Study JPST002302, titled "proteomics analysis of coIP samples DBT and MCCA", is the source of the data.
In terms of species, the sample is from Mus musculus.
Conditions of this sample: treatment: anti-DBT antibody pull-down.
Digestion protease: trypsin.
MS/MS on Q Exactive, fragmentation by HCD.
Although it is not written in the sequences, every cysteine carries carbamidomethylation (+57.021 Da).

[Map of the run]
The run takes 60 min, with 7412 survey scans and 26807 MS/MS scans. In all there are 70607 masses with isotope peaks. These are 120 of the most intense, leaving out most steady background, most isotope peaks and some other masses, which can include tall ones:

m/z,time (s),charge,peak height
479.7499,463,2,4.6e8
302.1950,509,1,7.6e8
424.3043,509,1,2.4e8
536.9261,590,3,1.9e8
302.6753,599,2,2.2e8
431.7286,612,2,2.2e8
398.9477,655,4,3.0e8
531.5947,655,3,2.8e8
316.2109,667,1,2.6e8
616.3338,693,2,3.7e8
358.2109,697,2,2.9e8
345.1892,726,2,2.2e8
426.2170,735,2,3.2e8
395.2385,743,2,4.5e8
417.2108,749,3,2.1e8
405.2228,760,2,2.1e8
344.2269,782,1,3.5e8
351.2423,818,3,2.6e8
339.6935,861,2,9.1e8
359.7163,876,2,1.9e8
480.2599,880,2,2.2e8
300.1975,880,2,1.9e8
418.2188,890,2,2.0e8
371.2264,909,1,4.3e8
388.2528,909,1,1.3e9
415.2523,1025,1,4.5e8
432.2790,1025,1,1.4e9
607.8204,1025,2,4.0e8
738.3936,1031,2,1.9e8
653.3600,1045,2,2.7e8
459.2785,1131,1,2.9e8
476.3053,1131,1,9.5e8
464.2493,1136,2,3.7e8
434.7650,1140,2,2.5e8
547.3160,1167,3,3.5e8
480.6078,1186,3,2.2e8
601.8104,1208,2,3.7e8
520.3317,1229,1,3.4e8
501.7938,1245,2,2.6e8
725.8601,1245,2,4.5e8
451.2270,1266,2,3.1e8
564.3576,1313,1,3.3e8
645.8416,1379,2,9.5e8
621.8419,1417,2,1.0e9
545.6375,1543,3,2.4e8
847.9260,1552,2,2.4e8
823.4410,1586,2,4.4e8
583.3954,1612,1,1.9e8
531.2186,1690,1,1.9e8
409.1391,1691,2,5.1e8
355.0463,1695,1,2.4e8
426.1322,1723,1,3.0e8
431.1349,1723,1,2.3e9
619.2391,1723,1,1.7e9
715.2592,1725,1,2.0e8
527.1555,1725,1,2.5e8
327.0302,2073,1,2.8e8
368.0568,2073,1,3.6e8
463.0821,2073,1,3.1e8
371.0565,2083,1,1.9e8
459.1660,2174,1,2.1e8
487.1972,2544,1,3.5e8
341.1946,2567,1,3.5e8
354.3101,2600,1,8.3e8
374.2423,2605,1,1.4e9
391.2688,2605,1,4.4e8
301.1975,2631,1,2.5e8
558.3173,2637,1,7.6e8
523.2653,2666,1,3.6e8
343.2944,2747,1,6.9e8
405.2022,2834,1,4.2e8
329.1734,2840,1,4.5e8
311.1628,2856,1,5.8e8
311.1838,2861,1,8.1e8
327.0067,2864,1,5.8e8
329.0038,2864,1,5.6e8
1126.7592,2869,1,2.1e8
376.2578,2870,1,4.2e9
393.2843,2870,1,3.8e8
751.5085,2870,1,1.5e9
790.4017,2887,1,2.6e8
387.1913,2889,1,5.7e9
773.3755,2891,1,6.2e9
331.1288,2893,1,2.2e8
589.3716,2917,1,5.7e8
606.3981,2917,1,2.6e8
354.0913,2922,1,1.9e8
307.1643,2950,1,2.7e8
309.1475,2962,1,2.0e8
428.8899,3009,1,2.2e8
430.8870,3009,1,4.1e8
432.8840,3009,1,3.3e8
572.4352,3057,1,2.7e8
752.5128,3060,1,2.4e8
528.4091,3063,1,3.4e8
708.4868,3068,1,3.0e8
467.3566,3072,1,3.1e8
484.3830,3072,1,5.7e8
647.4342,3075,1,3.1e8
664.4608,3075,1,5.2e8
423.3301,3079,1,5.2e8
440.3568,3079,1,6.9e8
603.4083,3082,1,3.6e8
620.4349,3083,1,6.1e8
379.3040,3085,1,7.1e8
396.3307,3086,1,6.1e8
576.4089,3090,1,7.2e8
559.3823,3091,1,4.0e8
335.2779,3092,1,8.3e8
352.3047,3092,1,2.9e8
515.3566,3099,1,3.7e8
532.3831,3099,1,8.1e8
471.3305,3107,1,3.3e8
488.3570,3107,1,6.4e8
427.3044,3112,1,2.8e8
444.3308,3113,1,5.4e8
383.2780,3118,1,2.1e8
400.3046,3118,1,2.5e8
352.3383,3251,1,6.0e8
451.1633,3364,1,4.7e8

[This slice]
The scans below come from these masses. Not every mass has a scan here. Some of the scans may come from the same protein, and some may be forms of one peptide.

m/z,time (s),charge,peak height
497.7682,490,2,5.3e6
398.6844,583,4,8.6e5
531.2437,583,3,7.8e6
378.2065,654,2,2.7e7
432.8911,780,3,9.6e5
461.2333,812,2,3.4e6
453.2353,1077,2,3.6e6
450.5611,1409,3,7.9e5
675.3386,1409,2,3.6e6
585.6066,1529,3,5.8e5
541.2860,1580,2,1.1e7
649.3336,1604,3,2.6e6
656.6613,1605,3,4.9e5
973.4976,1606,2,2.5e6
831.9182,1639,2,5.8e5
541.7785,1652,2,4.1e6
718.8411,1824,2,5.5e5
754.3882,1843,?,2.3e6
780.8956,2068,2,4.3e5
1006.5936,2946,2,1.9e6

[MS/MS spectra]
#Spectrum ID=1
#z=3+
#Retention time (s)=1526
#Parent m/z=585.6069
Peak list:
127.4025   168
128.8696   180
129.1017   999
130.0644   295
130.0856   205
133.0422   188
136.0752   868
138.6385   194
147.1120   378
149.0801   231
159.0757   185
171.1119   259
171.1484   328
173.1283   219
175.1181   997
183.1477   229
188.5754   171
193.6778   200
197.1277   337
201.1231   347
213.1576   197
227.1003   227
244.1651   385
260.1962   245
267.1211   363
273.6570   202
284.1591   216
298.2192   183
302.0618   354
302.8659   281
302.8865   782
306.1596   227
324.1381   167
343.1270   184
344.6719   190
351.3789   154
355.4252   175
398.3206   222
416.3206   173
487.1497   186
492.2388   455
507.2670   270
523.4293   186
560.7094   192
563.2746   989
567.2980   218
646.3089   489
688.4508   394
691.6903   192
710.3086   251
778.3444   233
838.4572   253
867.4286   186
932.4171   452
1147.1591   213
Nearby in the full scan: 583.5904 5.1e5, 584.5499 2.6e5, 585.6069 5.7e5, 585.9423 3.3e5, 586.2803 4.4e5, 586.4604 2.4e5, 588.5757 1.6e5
Peak labels:
- y1, 175.1181
- y2, 306.1596
- y3, 492.2388
- y4, 563.2746
- y5, 710.3086
- b2, 201.1231
- b8, 932.4171
- y5-CH4SO, 646.3089
- a2, 173.1283
Sequences that fit:
1) LSEKETEDLM[+15.9949]AWMR (99%)
Source protein: Heat shock protein 75 kDa, mitochondrial (Trap1, Q9CQN1)

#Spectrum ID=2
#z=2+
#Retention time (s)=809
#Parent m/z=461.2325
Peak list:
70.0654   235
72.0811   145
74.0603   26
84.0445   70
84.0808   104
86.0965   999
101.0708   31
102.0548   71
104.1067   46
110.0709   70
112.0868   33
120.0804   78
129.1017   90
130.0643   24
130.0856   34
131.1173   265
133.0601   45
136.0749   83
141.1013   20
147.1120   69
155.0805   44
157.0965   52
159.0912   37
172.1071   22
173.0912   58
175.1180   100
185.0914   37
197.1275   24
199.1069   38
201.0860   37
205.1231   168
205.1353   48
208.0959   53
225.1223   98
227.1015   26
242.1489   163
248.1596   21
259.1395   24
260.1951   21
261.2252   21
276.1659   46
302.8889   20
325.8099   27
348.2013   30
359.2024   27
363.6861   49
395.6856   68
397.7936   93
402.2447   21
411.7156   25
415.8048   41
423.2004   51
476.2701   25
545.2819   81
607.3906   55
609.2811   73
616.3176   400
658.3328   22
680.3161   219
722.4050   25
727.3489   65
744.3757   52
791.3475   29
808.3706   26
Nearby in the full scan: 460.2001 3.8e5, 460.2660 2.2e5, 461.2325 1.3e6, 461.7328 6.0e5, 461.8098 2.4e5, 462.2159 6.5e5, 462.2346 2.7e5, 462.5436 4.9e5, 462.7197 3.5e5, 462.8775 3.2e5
Peak labels:
- y1, 175.1180
- y2, 276.1659
- y3, 423.2004
- y4, 609.2811
- y5, 680.3161
- y6, 808.3706
- b2, 242.1489
- y2-NH3, 259.1395
- y3-CH4SO, 359.2024
- y4-CH4SO, 545.2819
- y5-CH4SO, 616.3176
- y6-CH4SO, 744.3757
- y6-NH3, 791.3475
- y6-H2O^2+, 395.6856
- b2-NH3, 225.1223
- immonium T, 74.0603
- immonium Q-NH3, 84.0445
- immonium L/I, 86.0965
- immonium Q, 101.0708
- immonium R-NH3, 112.0868
- immonium W, 159.0912
Sequences that fit:
1) LQAWM[+15.9949]TR (99%)
Source protein: Sorting nexin-9 (Snx9, Q91VH2)

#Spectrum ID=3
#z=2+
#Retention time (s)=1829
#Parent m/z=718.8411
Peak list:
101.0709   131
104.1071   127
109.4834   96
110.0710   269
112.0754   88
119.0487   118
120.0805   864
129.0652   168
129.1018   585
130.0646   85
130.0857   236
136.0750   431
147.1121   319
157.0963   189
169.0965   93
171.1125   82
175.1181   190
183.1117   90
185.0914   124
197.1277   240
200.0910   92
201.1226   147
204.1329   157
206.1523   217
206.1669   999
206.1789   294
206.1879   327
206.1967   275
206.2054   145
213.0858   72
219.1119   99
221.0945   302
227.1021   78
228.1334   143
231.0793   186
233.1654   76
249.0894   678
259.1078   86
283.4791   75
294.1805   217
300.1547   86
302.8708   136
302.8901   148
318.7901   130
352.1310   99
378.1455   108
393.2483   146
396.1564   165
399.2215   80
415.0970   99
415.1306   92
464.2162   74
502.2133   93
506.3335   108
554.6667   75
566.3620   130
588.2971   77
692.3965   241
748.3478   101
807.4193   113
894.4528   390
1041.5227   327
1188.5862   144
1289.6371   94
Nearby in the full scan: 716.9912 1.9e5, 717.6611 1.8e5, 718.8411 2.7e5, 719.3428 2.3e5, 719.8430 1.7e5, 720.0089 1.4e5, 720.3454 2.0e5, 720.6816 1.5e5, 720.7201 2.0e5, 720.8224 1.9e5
Peak labels:
- y1, 147.1121
- y2, 294.1805
- y3, 393.2483
- y4, 506.3335
- y6, 692.3965
- y7, 807.4193
- y8, 894.4528
- y9, 1041.5227
- y10, 1188.5862
- y11, 1289.6371
- b2, 249.0894
- b3, 396.1564
- y1-H2O, 129.1018
- y1-NH3, 130.0857
- b2-CH4SO, 185.0914
- b2-H2O, 231.0793
- b3-H2O, 378.1455
- a2, 221.0945
- int. GEL, 300.1547
- int. GELV, 399.2215
- immonium F, 120.0805
Sequences that fit:
1) M[+15.9949]TFFSDGELVFK (99%)
Source protein: Sarcalumenin (Srl, Q7TQ48)

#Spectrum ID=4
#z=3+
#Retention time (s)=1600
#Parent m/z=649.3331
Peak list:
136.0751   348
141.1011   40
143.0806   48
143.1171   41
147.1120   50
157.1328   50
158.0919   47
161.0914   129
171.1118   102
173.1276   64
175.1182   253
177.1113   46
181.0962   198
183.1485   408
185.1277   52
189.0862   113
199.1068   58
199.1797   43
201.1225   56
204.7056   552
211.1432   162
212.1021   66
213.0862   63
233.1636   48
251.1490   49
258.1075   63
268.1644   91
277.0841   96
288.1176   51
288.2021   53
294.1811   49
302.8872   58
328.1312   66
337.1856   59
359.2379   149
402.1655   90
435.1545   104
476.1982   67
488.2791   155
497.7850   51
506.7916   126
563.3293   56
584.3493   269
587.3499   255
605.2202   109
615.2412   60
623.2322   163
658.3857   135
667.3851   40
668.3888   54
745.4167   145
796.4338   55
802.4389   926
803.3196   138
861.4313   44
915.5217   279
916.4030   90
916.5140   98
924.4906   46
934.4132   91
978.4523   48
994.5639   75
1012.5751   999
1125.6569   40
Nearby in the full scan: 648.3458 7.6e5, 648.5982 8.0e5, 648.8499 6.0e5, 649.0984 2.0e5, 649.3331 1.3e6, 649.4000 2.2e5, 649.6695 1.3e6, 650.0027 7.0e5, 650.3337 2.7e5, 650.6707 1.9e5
Peak labels:
- y1, 175.1182
- y2, 288.2021
- y3, 359.2379
- y4, 488.2791
- y5, 587.3499
- y5^2+, 294.1811
- y6, 658.3857
- y7, 745.4167
- y8, 802.4389
- y9, 915.5217
- y10, 1012.5751
- y10^2+, 506.7916
- y11, 1125.6569
- y11^2+, 563.3293
- b2, 189.0862
- b5, 476.1982
- b6, 623.2322
- b9, 934.4132
- y1-NH3, 158.0919
- y10-H2O, 994.5639
- y10-H2O^2+, 497.7850
- b3-H2O, 258.1075
- b6-H2O, 605.2202
- b8-H2O, 803.3196
- b9-H2O, 916.4030
- a2, 161.0914
- int. LG-CO, 143.1171
- int. AI-CO, 157.1328
- int. LG, 171.1118
- int. PT-H2O, 181.0962
- int. IP-CO, 183.1485
- int. AI, 185.1277
- int. PT, 199.1068
- int. IP, 211.1432
- int. PLG, 268.1644
- int. EM[+15.9949], 277.0841
- int. SAE, 288.1176
- int. SAEM[+15.9949], 435.1545
Sequences that fit:
1) TSSAEM[+15.9949]PTIPLGSAVEAIR (99%)
Source protein: MICOS complex subunit Mic60 (Immt, Q8CAQ8)

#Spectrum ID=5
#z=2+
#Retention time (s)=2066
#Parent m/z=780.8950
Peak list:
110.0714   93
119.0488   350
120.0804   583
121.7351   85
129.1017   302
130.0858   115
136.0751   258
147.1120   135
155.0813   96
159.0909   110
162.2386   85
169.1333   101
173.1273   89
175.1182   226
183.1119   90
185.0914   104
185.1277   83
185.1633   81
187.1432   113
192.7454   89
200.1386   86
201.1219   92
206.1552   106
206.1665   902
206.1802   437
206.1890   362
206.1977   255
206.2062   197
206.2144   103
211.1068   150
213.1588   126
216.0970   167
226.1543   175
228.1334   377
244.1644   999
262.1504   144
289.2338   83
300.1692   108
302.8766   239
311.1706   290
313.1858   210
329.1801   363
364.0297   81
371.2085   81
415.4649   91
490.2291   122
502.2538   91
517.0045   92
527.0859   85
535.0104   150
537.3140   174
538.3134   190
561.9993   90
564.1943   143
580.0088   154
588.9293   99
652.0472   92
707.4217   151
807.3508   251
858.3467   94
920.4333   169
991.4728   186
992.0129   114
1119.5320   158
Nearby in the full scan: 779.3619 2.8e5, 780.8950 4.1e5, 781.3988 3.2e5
Peak labels:
- y1, 147.1120
- y2, 244.1644
- y4, 490.2291
- y6, 807.3508
- y7, 920.4333
- y8, 991.4728
- y9, 1119.5320
- b2, 228.1334
- b3, 329.1801
- y1-H2O, 129.1017
- y1-NH3, 130.0858
- y2-H2O, 226.1543
- b2-NH3, 211.1068
- b3-H2O, 311.1706
- a2, 200.1386
- int. LQA, 313.1858
- int. AIW, 371.2085
- int. WMMD, 564.1943
- immonium W, 159.0909
Sequences that fit:
1) INTLQAIWMMDPK (99%)
Source protein: Heat shock protein 75 kDa, mitochondrial (Trap1, Q9CQN1)

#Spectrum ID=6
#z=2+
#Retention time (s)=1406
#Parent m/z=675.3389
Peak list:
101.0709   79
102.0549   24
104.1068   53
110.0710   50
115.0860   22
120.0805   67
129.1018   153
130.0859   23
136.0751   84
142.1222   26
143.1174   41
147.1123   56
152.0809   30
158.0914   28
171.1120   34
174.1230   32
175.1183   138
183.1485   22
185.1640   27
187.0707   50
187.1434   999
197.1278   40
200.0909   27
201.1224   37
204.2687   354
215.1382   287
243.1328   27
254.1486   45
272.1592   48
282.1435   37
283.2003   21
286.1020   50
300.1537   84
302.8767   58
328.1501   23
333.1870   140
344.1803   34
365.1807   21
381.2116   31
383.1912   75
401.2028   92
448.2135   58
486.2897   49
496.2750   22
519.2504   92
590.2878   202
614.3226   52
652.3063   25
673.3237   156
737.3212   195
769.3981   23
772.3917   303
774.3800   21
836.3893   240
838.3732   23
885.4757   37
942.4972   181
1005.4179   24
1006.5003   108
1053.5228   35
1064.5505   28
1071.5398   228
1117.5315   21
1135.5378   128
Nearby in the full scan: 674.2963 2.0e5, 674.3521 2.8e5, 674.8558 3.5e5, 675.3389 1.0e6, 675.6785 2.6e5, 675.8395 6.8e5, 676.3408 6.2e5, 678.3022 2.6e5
Peak labels:
- y1, 175.1183
- y3, 333.1870
- y4, 448.2135
- y5, 519.2504
- y6, 590.2878
- y7, 737.3212
- y8, 836.3893
- y10, 1006.5003
- y11, 1135.5378
- b2, 215.1382
- b3, 344.1803
- b4, 401.2028
- y1-NH3, 158.0914
- y7-CH4SO, 673.3237
- y8-CH4SO, 772.3917
- y9-CH4SO, 885.4757
- y10-CH4SO, 942.4972
- y11-CH4SO, 1071.5398
- y11-H2O, 1117.5315
- b2-H2O, 197.1278
- b4-H2O, 383.1912
- b5-H2O, 496.2750
- a2, 187.1434
- int. GI-CO, 143.1174
- int. GI, 171.1120
- int. EG, 187.0707
- int. IE, 243.1328
- int. IEG-H2O, 282.1435
- int. IEG, 300.1537
- immonium E, 102.0549
Sequences that fit:
1) TIEGIVM[+15.9949]AADSAR (99%)
Source protein: Sarcalumenin (Srl, Q7TQ48)

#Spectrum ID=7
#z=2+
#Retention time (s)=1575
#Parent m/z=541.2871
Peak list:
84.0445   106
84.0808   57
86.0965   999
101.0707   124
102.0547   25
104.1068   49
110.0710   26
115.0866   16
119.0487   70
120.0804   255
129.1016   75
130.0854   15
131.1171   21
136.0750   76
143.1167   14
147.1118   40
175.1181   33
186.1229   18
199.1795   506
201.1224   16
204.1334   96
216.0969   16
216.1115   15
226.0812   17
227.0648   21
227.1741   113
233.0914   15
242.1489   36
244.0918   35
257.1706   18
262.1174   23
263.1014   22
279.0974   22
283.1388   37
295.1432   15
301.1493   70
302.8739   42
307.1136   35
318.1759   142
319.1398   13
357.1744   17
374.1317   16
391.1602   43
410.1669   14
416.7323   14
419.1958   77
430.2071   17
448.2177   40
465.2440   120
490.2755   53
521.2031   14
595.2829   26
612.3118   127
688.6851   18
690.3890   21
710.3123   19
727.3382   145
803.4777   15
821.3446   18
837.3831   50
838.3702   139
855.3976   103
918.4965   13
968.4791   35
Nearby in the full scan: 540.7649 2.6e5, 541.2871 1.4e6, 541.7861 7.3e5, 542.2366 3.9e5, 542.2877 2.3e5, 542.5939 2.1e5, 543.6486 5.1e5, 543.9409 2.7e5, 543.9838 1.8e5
Peak labels:
- y1, 147.1118
- y2, 204.1334
- y3, 318.1759
- y4, 465.2440
- y5, 612.3118
- y6, 727.3382
- y7, 855.3976
- y8, 968.4791
- b2, 227.1741
- y1-H2O, 129.1016
- y1-NH3, 130.0854
- y2-H2O, 186.1229
- y3-NH3, 301.1493
- y4-NH3, 448.2177
- y5-NH3, 595.2829
- y6-NH3, 710.3123
- y7-H2O, 837.3831
- y7-NH3, 838.3702
- y7-H2O^2+, 419.1958
- a2, 199.1795
- int. QD-CO, 216.0969
- int. LQ, 242.1489
- int. QD, 244.0918
- int. FN, 262.1174
- int. DF, 263.1014
- int. FF, 295.1432
- int. FNG, 319.1398
- int. LQD, 357.1744
- int. QDF, 391.1602
- int. DFF, 410.1669
- immonium Q-NH3, 84.0445
- immonium K-NH3, 84.0808
- immonium L/I, 86.0965
- immonium Q, 101.0707
- immonium F, 120.0804
Sequences that fit:
1) LLQDFFNGK (99%)
Source protein: Heat shock cognate 71 kDa protein (Hspa8, P63017) (or a close relative)

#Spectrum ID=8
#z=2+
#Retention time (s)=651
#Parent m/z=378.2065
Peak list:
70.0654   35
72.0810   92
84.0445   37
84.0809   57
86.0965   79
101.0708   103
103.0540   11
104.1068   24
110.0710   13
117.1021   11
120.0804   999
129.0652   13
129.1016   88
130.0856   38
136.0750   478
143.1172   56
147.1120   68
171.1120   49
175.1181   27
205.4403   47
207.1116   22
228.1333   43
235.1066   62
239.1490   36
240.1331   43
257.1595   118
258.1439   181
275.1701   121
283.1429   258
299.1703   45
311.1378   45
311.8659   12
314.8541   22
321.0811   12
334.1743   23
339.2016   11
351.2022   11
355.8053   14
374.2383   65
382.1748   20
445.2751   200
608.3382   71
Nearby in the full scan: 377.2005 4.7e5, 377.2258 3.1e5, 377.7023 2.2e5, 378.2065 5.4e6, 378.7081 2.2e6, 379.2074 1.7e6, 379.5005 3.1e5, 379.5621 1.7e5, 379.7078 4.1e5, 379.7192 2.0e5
Peak labels:
- y1, 147.1120
- y2, 275.1701
- y3, 374.2383
- b4, 382.1748
- y1-H2O, 129.1016
- y1-NH3, 130.0856
- y2-H2O, 257.1595
- y2-NH3, 258.1439
- a1, 84.0445
- immonium V, 72.0810
- immonium K-NH3, 84.0809
- immonium Q, 101.0708
Sequences that fit:
1) [-17.0265]-QVNGVQK (50%)
2) something unlisted (50%)
Source protein: Transcription factor Atoh1 (Atoh1, P48985), if the peptide is right

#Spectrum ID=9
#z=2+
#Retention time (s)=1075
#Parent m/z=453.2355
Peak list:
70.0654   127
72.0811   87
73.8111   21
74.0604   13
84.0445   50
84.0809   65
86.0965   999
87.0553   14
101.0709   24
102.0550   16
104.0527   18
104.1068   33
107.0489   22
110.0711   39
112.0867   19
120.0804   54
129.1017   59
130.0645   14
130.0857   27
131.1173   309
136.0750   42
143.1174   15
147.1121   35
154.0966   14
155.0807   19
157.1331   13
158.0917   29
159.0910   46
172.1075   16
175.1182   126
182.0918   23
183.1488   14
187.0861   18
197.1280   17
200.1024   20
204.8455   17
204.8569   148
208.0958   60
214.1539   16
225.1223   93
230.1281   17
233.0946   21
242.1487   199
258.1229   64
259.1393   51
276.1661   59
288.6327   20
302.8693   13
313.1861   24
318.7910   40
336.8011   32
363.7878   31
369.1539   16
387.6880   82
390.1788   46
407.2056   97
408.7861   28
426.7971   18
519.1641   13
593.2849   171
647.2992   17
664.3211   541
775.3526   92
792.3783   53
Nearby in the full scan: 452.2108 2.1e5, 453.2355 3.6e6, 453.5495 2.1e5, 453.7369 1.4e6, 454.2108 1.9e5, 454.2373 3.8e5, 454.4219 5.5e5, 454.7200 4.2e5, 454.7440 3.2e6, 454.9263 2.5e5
Against scan 2, the neutral mass is about 15.99 Da lighter. Shared peaks include that scan's b2, y1 and y2. Moved by the same mass: scan 2's y3 to 407.2056, y4 to 593.2849, y5 to 664.3211, y6 to 792.3783.
Peak labels:
- y1, 175.1182
- y2, 276.1661
- y3, 407.2056
- y4, 593.2849
- y5, 664.3211
- y6, 792.3783
- b2, 242.1487
- b3, 313.1861
- y1-NH3, 158.0917
- y2-NH3, 259.1393
- y3-NH3, 390.1788
- y4-NH3^2+, 288.6327
- y5-NH3, 647.2992
- y6-NH3, 775.3526
- y6-H2O^2+, 387.6880
- b2-NH3, 225.1223
- a2, 214.1539
- int. QA-CO, 172.1075
- int. QA, 200.1024
- int. AW-CO, 230.1281
- int. MT, 233.0946
- int. AW, 258.1229
- immonium T, 74.0604
- immonium Q-NH3, 84.0445
- immonium L/I, 86.0965
- immonium Q, 101.0709
- immonium M, 104.0527
- immonium R-NH3, 112.0867
- immonium W, 159.0910
Sequences that fit:
1) LQAWMTR (99%)
Source protein: Sorting nexin-9 (Snx9, Q91VH2)

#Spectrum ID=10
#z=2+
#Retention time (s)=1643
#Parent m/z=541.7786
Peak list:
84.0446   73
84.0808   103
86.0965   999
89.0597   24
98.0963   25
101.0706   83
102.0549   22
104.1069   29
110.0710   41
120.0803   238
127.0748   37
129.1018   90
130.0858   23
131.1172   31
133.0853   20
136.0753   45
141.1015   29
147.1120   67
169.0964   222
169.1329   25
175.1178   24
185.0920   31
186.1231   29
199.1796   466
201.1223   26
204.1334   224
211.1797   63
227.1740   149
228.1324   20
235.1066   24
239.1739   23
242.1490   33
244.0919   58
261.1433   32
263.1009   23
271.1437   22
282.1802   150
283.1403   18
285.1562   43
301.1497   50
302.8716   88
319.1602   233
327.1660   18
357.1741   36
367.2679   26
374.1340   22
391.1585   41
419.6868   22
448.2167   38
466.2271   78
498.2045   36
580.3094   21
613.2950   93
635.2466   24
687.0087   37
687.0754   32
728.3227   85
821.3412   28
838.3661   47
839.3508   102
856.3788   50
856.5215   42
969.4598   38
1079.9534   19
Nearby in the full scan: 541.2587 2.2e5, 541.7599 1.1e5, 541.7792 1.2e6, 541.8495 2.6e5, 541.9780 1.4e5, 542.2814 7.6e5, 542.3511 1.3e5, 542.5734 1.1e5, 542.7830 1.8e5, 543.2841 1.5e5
Compared with scan 7, this peptide measures about 0.98 Da heavier. Recurring here: scan 7's b2, y1 and y2. Moved by the same mass: scan 7's y3 to 319.1602, y4 to 466.2271, y5 to 613.2950, y6 to 728.3227, y7 to 856.3788.
Peak labels:
- y1, 147.1120
- y2, 204.1334
- y3, 319.1602
- y4, 466.2271
- y5, 613.2950
- y6, 728.3227
- y7, 856.3788
- y8, 969.4598
- b2, 227.1740
- y1-H2O, 129.1018
- y1-NH3, 130.0858
- y2-H2O, 186.1231
- y3-H2O, 301.1497
- y4-H2O, 448.2167
- y7-H2O, 838.3661
- y7-NH3, 839.3508
- y7-H2O^2+, 419.6868
- a2, 199.1796
- int. DF-CO, 235.1066
- int. LQ, 242.1490
- int. QD, 244.0919
- int. DF, 263.1009
- int. LQD, 357.1741
- int. QDF, 391.1585
- immonium Q-NH3, 84.0446
- immonium K-NH3, 84.0808
- immonium L/I, 86.0965
- immonium Q, 101.0706
- immonium F, 120.0803
Sequences that fit:
1) LLQDFFN[+0.9840]GK (99%)
Source protein: Heat shock cognate 71 kDa protein (Hspa8, P63017) (or a close relative)

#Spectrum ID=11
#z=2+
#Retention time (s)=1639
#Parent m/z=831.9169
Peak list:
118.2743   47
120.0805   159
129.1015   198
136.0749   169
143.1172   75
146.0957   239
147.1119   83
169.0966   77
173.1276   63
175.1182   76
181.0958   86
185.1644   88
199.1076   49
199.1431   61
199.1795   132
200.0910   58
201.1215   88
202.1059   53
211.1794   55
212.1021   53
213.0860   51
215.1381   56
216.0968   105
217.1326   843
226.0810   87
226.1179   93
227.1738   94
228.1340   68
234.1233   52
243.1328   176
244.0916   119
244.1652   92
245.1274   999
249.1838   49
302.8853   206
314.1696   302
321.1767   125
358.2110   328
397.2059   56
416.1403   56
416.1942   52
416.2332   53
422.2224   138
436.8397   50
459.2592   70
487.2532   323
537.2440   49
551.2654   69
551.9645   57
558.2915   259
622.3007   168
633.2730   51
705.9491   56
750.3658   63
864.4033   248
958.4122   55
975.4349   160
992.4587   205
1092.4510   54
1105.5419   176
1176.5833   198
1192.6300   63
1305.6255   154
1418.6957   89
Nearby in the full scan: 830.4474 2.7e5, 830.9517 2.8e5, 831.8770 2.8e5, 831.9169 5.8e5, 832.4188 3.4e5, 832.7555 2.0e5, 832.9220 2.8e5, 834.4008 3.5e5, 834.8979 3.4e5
Peak labels:
- y1, 147.1119
- y3, 321.1767
- y4, 422.2224
- y5, 551.2654
- y6, 622.3007
- y7, 750.3658
- y8, 864.4033
- y9, 992.4587
- y10, 1105.5419
- y11, 1176.5833
- y12, 1305.6255
- y13, 1418.6957
- b2, 245.1274
- b3, 358.2110
- b4, 487.2532
- b5, 558.2915
- y1-H2O, 129.1015
- y9-NH3, 975.4349
- a2, 217.1326
- a4, 459.2592
- int. LE-CO, 215.1381
- int. LE, 243.1328
- int. LEA, 314.1696
- immonium F, 120.0805
Sequences that fit:
1) [+26.0157]-AFLEALQNQAETSSK (85%)
2) something unlisted (15%)
Source protein: Heat shock protein 75 kDa, mitochondrial (Trap1, Q9CQN1)

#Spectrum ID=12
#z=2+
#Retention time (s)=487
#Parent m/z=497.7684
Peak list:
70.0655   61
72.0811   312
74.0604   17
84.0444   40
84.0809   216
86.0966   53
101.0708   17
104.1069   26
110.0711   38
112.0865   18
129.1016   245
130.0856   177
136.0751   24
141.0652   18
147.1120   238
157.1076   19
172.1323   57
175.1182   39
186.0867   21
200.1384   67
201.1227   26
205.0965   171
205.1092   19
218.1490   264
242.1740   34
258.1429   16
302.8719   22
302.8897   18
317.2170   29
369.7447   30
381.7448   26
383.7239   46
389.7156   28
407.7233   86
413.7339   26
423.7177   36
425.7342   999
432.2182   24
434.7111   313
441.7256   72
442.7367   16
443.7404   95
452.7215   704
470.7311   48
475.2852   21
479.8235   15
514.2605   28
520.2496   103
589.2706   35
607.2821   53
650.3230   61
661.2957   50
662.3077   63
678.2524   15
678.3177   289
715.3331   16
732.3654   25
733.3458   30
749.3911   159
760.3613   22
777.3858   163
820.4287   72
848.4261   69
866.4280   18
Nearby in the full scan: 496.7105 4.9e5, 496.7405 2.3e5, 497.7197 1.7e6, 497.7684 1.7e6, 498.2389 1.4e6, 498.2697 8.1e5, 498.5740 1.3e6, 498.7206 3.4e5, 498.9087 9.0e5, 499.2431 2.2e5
Peak labels:
- y1, 147.1120
- y2, 218.1490
- y3, 317.2170
- y5, 475.2852
- b4, 520.2496
- b5, 607.2821
- b6, 678.3177
- b7, 777.3858
- b8, 848.4261
- y1-H2O, 129.1016
- y1-NH3, 130.0856
- y2-H2O, 200.1384
- y2-NH3, 201.1227
- b5-H2O, 589.2706
- b6-NH3, 661.2957
- b7-NH3, 760.3613
- a6, 650.3230
- a7, 749.3911
- a8, 820.4287
- int. SAV, 258.1429
- immonium V, 72.0811
- immonium T, 74.0604
- immonium K-NH3, 84.0809
- immonium R-NH3, 112.0865
Sequences that fit:
1) RTFDSAVAK (99%)
Source protein: MICOS complex subunit Mic60 (Immt, Q8CAQ8)

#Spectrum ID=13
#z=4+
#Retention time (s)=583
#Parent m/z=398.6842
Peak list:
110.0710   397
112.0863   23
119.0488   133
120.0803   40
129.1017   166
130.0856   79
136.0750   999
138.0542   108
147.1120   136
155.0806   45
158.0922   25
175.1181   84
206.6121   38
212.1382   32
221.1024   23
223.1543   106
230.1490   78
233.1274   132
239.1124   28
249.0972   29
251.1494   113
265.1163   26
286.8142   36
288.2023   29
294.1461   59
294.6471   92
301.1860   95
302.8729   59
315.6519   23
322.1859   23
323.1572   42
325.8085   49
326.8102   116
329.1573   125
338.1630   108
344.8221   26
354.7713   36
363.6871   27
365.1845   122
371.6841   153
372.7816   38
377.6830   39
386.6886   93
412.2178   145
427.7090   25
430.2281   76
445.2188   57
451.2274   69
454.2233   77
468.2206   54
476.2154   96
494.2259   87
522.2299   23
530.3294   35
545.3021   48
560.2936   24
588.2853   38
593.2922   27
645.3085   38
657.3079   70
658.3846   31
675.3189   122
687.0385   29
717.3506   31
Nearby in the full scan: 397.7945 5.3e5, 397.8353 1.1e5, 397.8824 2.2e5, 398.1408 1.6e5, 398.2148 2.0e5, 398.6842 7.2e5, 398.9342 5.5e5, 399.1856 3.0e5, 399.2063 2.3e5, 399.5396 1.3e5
Peak labels:
- y1, 147.1120
- y2, 294.1461
- y3, 365.1845
- y4, 494.2259
- b2, 251.1494
- b3, 322.1859
- b4, 451.2274
- b5, 588.2853
- b5^2+, 294.6471
- b6, 675.3189
- b6^2+, 338.1630
- b7^2+, 386.6886
- b8^2+, 468.2206
- y1-H2O, 129.1017
- y1-NH3, 130.0856
- y2-CH4SO, 230.1490
- y3-CH4SO, 301.1860
- y4-CH4SO, 430.2281
- y4-H2O, 476.2154
- y5-CH4SO, 593.2922
- b6-H2O, 657.3079
- b6-H2O^2+, 329.1573
- b7-H2O^2+, 377.6830
- a2, 223.1543
- a5, 560.2936
- immonium H, 110.0710
- immonium Y, 136.0750
Sequences that fit:
1) HLAEHSPYYEAM[+15.9949]K (99%)
Source protein: Heat shock protein 75 kDa, mitochondrial (Trap1, Q9CQN1)

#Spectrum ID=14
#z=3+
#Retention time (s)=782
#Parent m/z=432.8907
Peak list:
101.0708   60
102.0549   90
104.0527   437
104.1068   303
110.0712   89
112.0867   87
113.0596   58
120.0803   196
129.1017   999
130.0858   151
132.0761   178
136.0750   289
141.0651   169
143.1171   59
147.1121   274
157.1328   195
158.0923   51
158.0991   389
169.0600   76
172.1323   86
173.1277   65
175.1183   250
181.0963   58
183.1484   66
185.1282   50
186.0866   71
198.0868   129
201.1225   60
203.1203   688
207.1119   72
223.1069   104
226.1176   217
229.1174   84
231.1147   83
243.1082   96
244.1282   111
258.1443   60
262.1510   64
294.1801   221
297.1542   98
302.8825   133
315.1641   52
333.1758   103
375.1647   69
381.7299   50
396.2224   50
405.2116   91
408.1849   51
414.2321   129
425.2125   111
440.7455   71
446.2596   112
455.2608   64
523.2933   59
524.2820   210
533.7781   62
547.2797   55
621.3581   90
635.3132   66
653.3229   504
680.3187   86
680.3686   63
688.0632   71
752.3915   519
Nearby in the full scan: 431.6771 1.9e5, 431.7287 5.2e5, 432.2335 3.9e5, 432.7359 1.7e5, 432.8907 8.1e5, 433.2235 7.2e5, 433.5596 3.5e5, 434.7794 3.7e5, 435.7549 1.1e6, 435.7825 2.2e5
Peak labels:
- y1, 175.1183
- y2, 262.1510
- y3, 425.2125
- y4, 524.2820
- y5, 653.3229
- y6, 752.3915
- y7^2+, 440.7455
- y9^2+, 533.7781
- b2, 231.1147
- y1-NH3, 158.0923
- y3-NH3, 408.1849
- y5-H2O, 635.3132
- a2, 203.1203
- int. ADK, 315.1641
- int. VADK, 414.2321
- immonium E, 102.0549
- immonium M, 104.0527
- immonium R-NH3, 112.0867
- immonium Y, 136.0750
Sequences that fit:
1) MVADKVEVYSR (99%)
Source protein: Heat shock protein 75 kDa, mitochondrial (Trap1, Q9CQN1)

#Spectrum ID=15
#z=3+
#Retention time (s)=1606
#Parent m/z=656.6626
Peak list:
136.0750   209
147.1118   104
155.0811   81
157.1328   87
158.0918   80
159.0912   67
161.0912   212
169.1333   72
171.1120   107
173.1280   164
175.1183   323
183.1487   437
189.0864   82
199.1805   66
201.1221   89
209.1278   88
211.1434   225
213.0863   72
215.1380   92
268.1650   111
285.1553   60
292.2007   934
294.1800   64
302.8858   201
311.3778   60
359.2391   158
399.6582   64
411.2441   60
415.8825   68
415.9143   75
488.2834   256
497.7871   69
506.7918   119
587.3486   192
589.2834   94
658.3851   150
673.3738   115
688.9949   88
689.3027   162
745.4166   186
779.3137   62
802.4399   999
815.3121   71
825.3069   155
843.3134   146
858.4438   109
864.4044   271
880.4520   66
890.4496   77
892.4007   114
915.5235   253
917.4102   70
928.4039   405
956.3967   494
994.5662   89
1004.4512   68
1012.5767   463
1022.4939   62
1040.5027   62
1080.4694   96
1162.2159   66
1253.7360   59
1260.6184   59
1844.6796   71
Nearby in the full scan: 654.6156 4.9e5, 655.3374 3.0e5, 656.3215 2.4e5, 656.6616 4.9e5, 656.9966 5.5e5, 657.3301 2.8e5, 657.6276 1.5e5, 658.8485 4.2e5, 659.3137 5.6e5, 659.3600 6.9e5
Against scan 4, this peptide measures about 21.99 Da heavier. Recurring here: scan 4's y5, y5^2+, y6, y7, y8, y9, y10 and y10^2+. Moved by the same mass: scan 4's b9 to 956.3967.
Peak labels:
- y1, 175.1183
- y3, 359.2391
- y4, 488.2834
- y5, 587.3486
- y5^2+, 294.1800
- y6, 658.3851
- y7, 745.4166
- y8, 802.4399
- y9, 915.5235
- y10, 1012.5767
- y10^2+, 506.7918
- y17^2+, 890.4496
- b2, 189.0864
- b8, 843.3134
- b9, 956.3967
- y1-NH3, 158.0918
- y10-H2O, 994.5662
- y10-H2O^2+, 497.7871
- y17-CH4SO^2+, 858.4438
- b8-CH4SO, 779.3137
- b8-H2O, 825.3069
- b9-CH4SO, 892.4007
- a2, 161.0912
- a9, 928.4039
- int. LG, 171.1120
- int. IP-CO, 183.1487
- int. IP, 211.1434
- int. TI, 215.1380
- int. PLG, 268.1650
Sequences that fit:
1) TSSAEM[+15.9949]PTIPLGSAVEAIR and a sodium ion in place of a proton (+21.982 Da), position not fixed by the fragments (80%)
2) TSSAEMP[+15.9949]TIPLGSAVEAIR with a sodium ion in place of a proton (+21.982 Da); the site is not settled (10%)
Localization is not certain.
Source protein: MICOS complex subunit Mic60 (Immt, Q8CAQ8)

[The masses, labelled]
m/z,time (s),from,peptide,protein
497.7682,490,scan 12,RTFDSAVAK,Immt
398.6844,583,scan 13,HLAEHSPYYEAM[+15.9949]K,Trap1
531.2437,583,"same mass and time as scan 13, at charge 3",HLAEHSPYYEAM[+15.9949]K,Trap1
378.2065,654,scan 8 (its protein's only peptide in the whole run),[-17.0265]-QVNGVQK (uncertain),"Atoh1, if the peptide is right (rests on one peptide)"
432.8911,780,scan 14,MVADKVEVYSR,Trap1
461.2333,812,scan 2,LQAWM[+15.9949]TR,Snx9
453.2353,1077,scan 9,LQAWMTR,Snx9
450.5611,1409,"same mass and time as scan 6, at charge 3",TIEGIVM[+15.9949]AADSAR,Srl
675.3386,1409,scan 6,TIEGIVM[+15.9949]AADSAR,Srl
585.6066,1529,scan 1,LSEKETEDLM[+15.9949]AWMR,Trap1
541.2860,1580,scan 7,LLQDFFNGK,Hspa8 (or a close relative)
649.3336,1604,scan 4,TSSAEM[+15.9949]PTIPLGSAVEAIR,Immt
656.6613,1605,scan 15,"TSSAEM[+15.9949]PTIPLGSAVEAIR plus a sodium ion in place of a proton (+21.982 Da), site not determined (site uncertain)",Immt
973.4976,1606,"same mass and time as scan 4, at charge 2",TSSAEM[+15.9949]PTIPLGSAVEAIR,Immt
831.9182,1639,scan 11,[+26.0157]-AFLEALQNQAETSSK,Trap1
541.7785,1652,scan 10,LLQDFFN[+0.9840]GK,Hspa8 (or a close relative)
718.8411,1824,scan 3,M[+15.9949]TFFSDGELVFK,Srl
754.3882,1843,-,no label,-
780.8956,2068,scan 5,INTLQAIWMMDPK,Trap1
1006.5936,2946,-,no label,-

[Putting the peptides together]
- Scans 1, 5, 11, 13 and 14: 5 peptides of Heat shock protein 75 kDa, mitochondrial (Trap1, Q9CQN1). These scans cover residues 184-198, 212-222, 294-306, 508-520 and 576-589 of its 706 residues.
- Scans 3 and 6: 2 peptides of Sarcalumenin (Srl, Q7TQ48). These scans cover residues 144-156 and 357-368 of its 472 residues.
- Scans 4, 12 and 15: 2 peptides of MICOS complex subunit Mic60 (Immt, Q8CAQ8). These scans cover residues 442-450 and 581-599 of its 757 residues.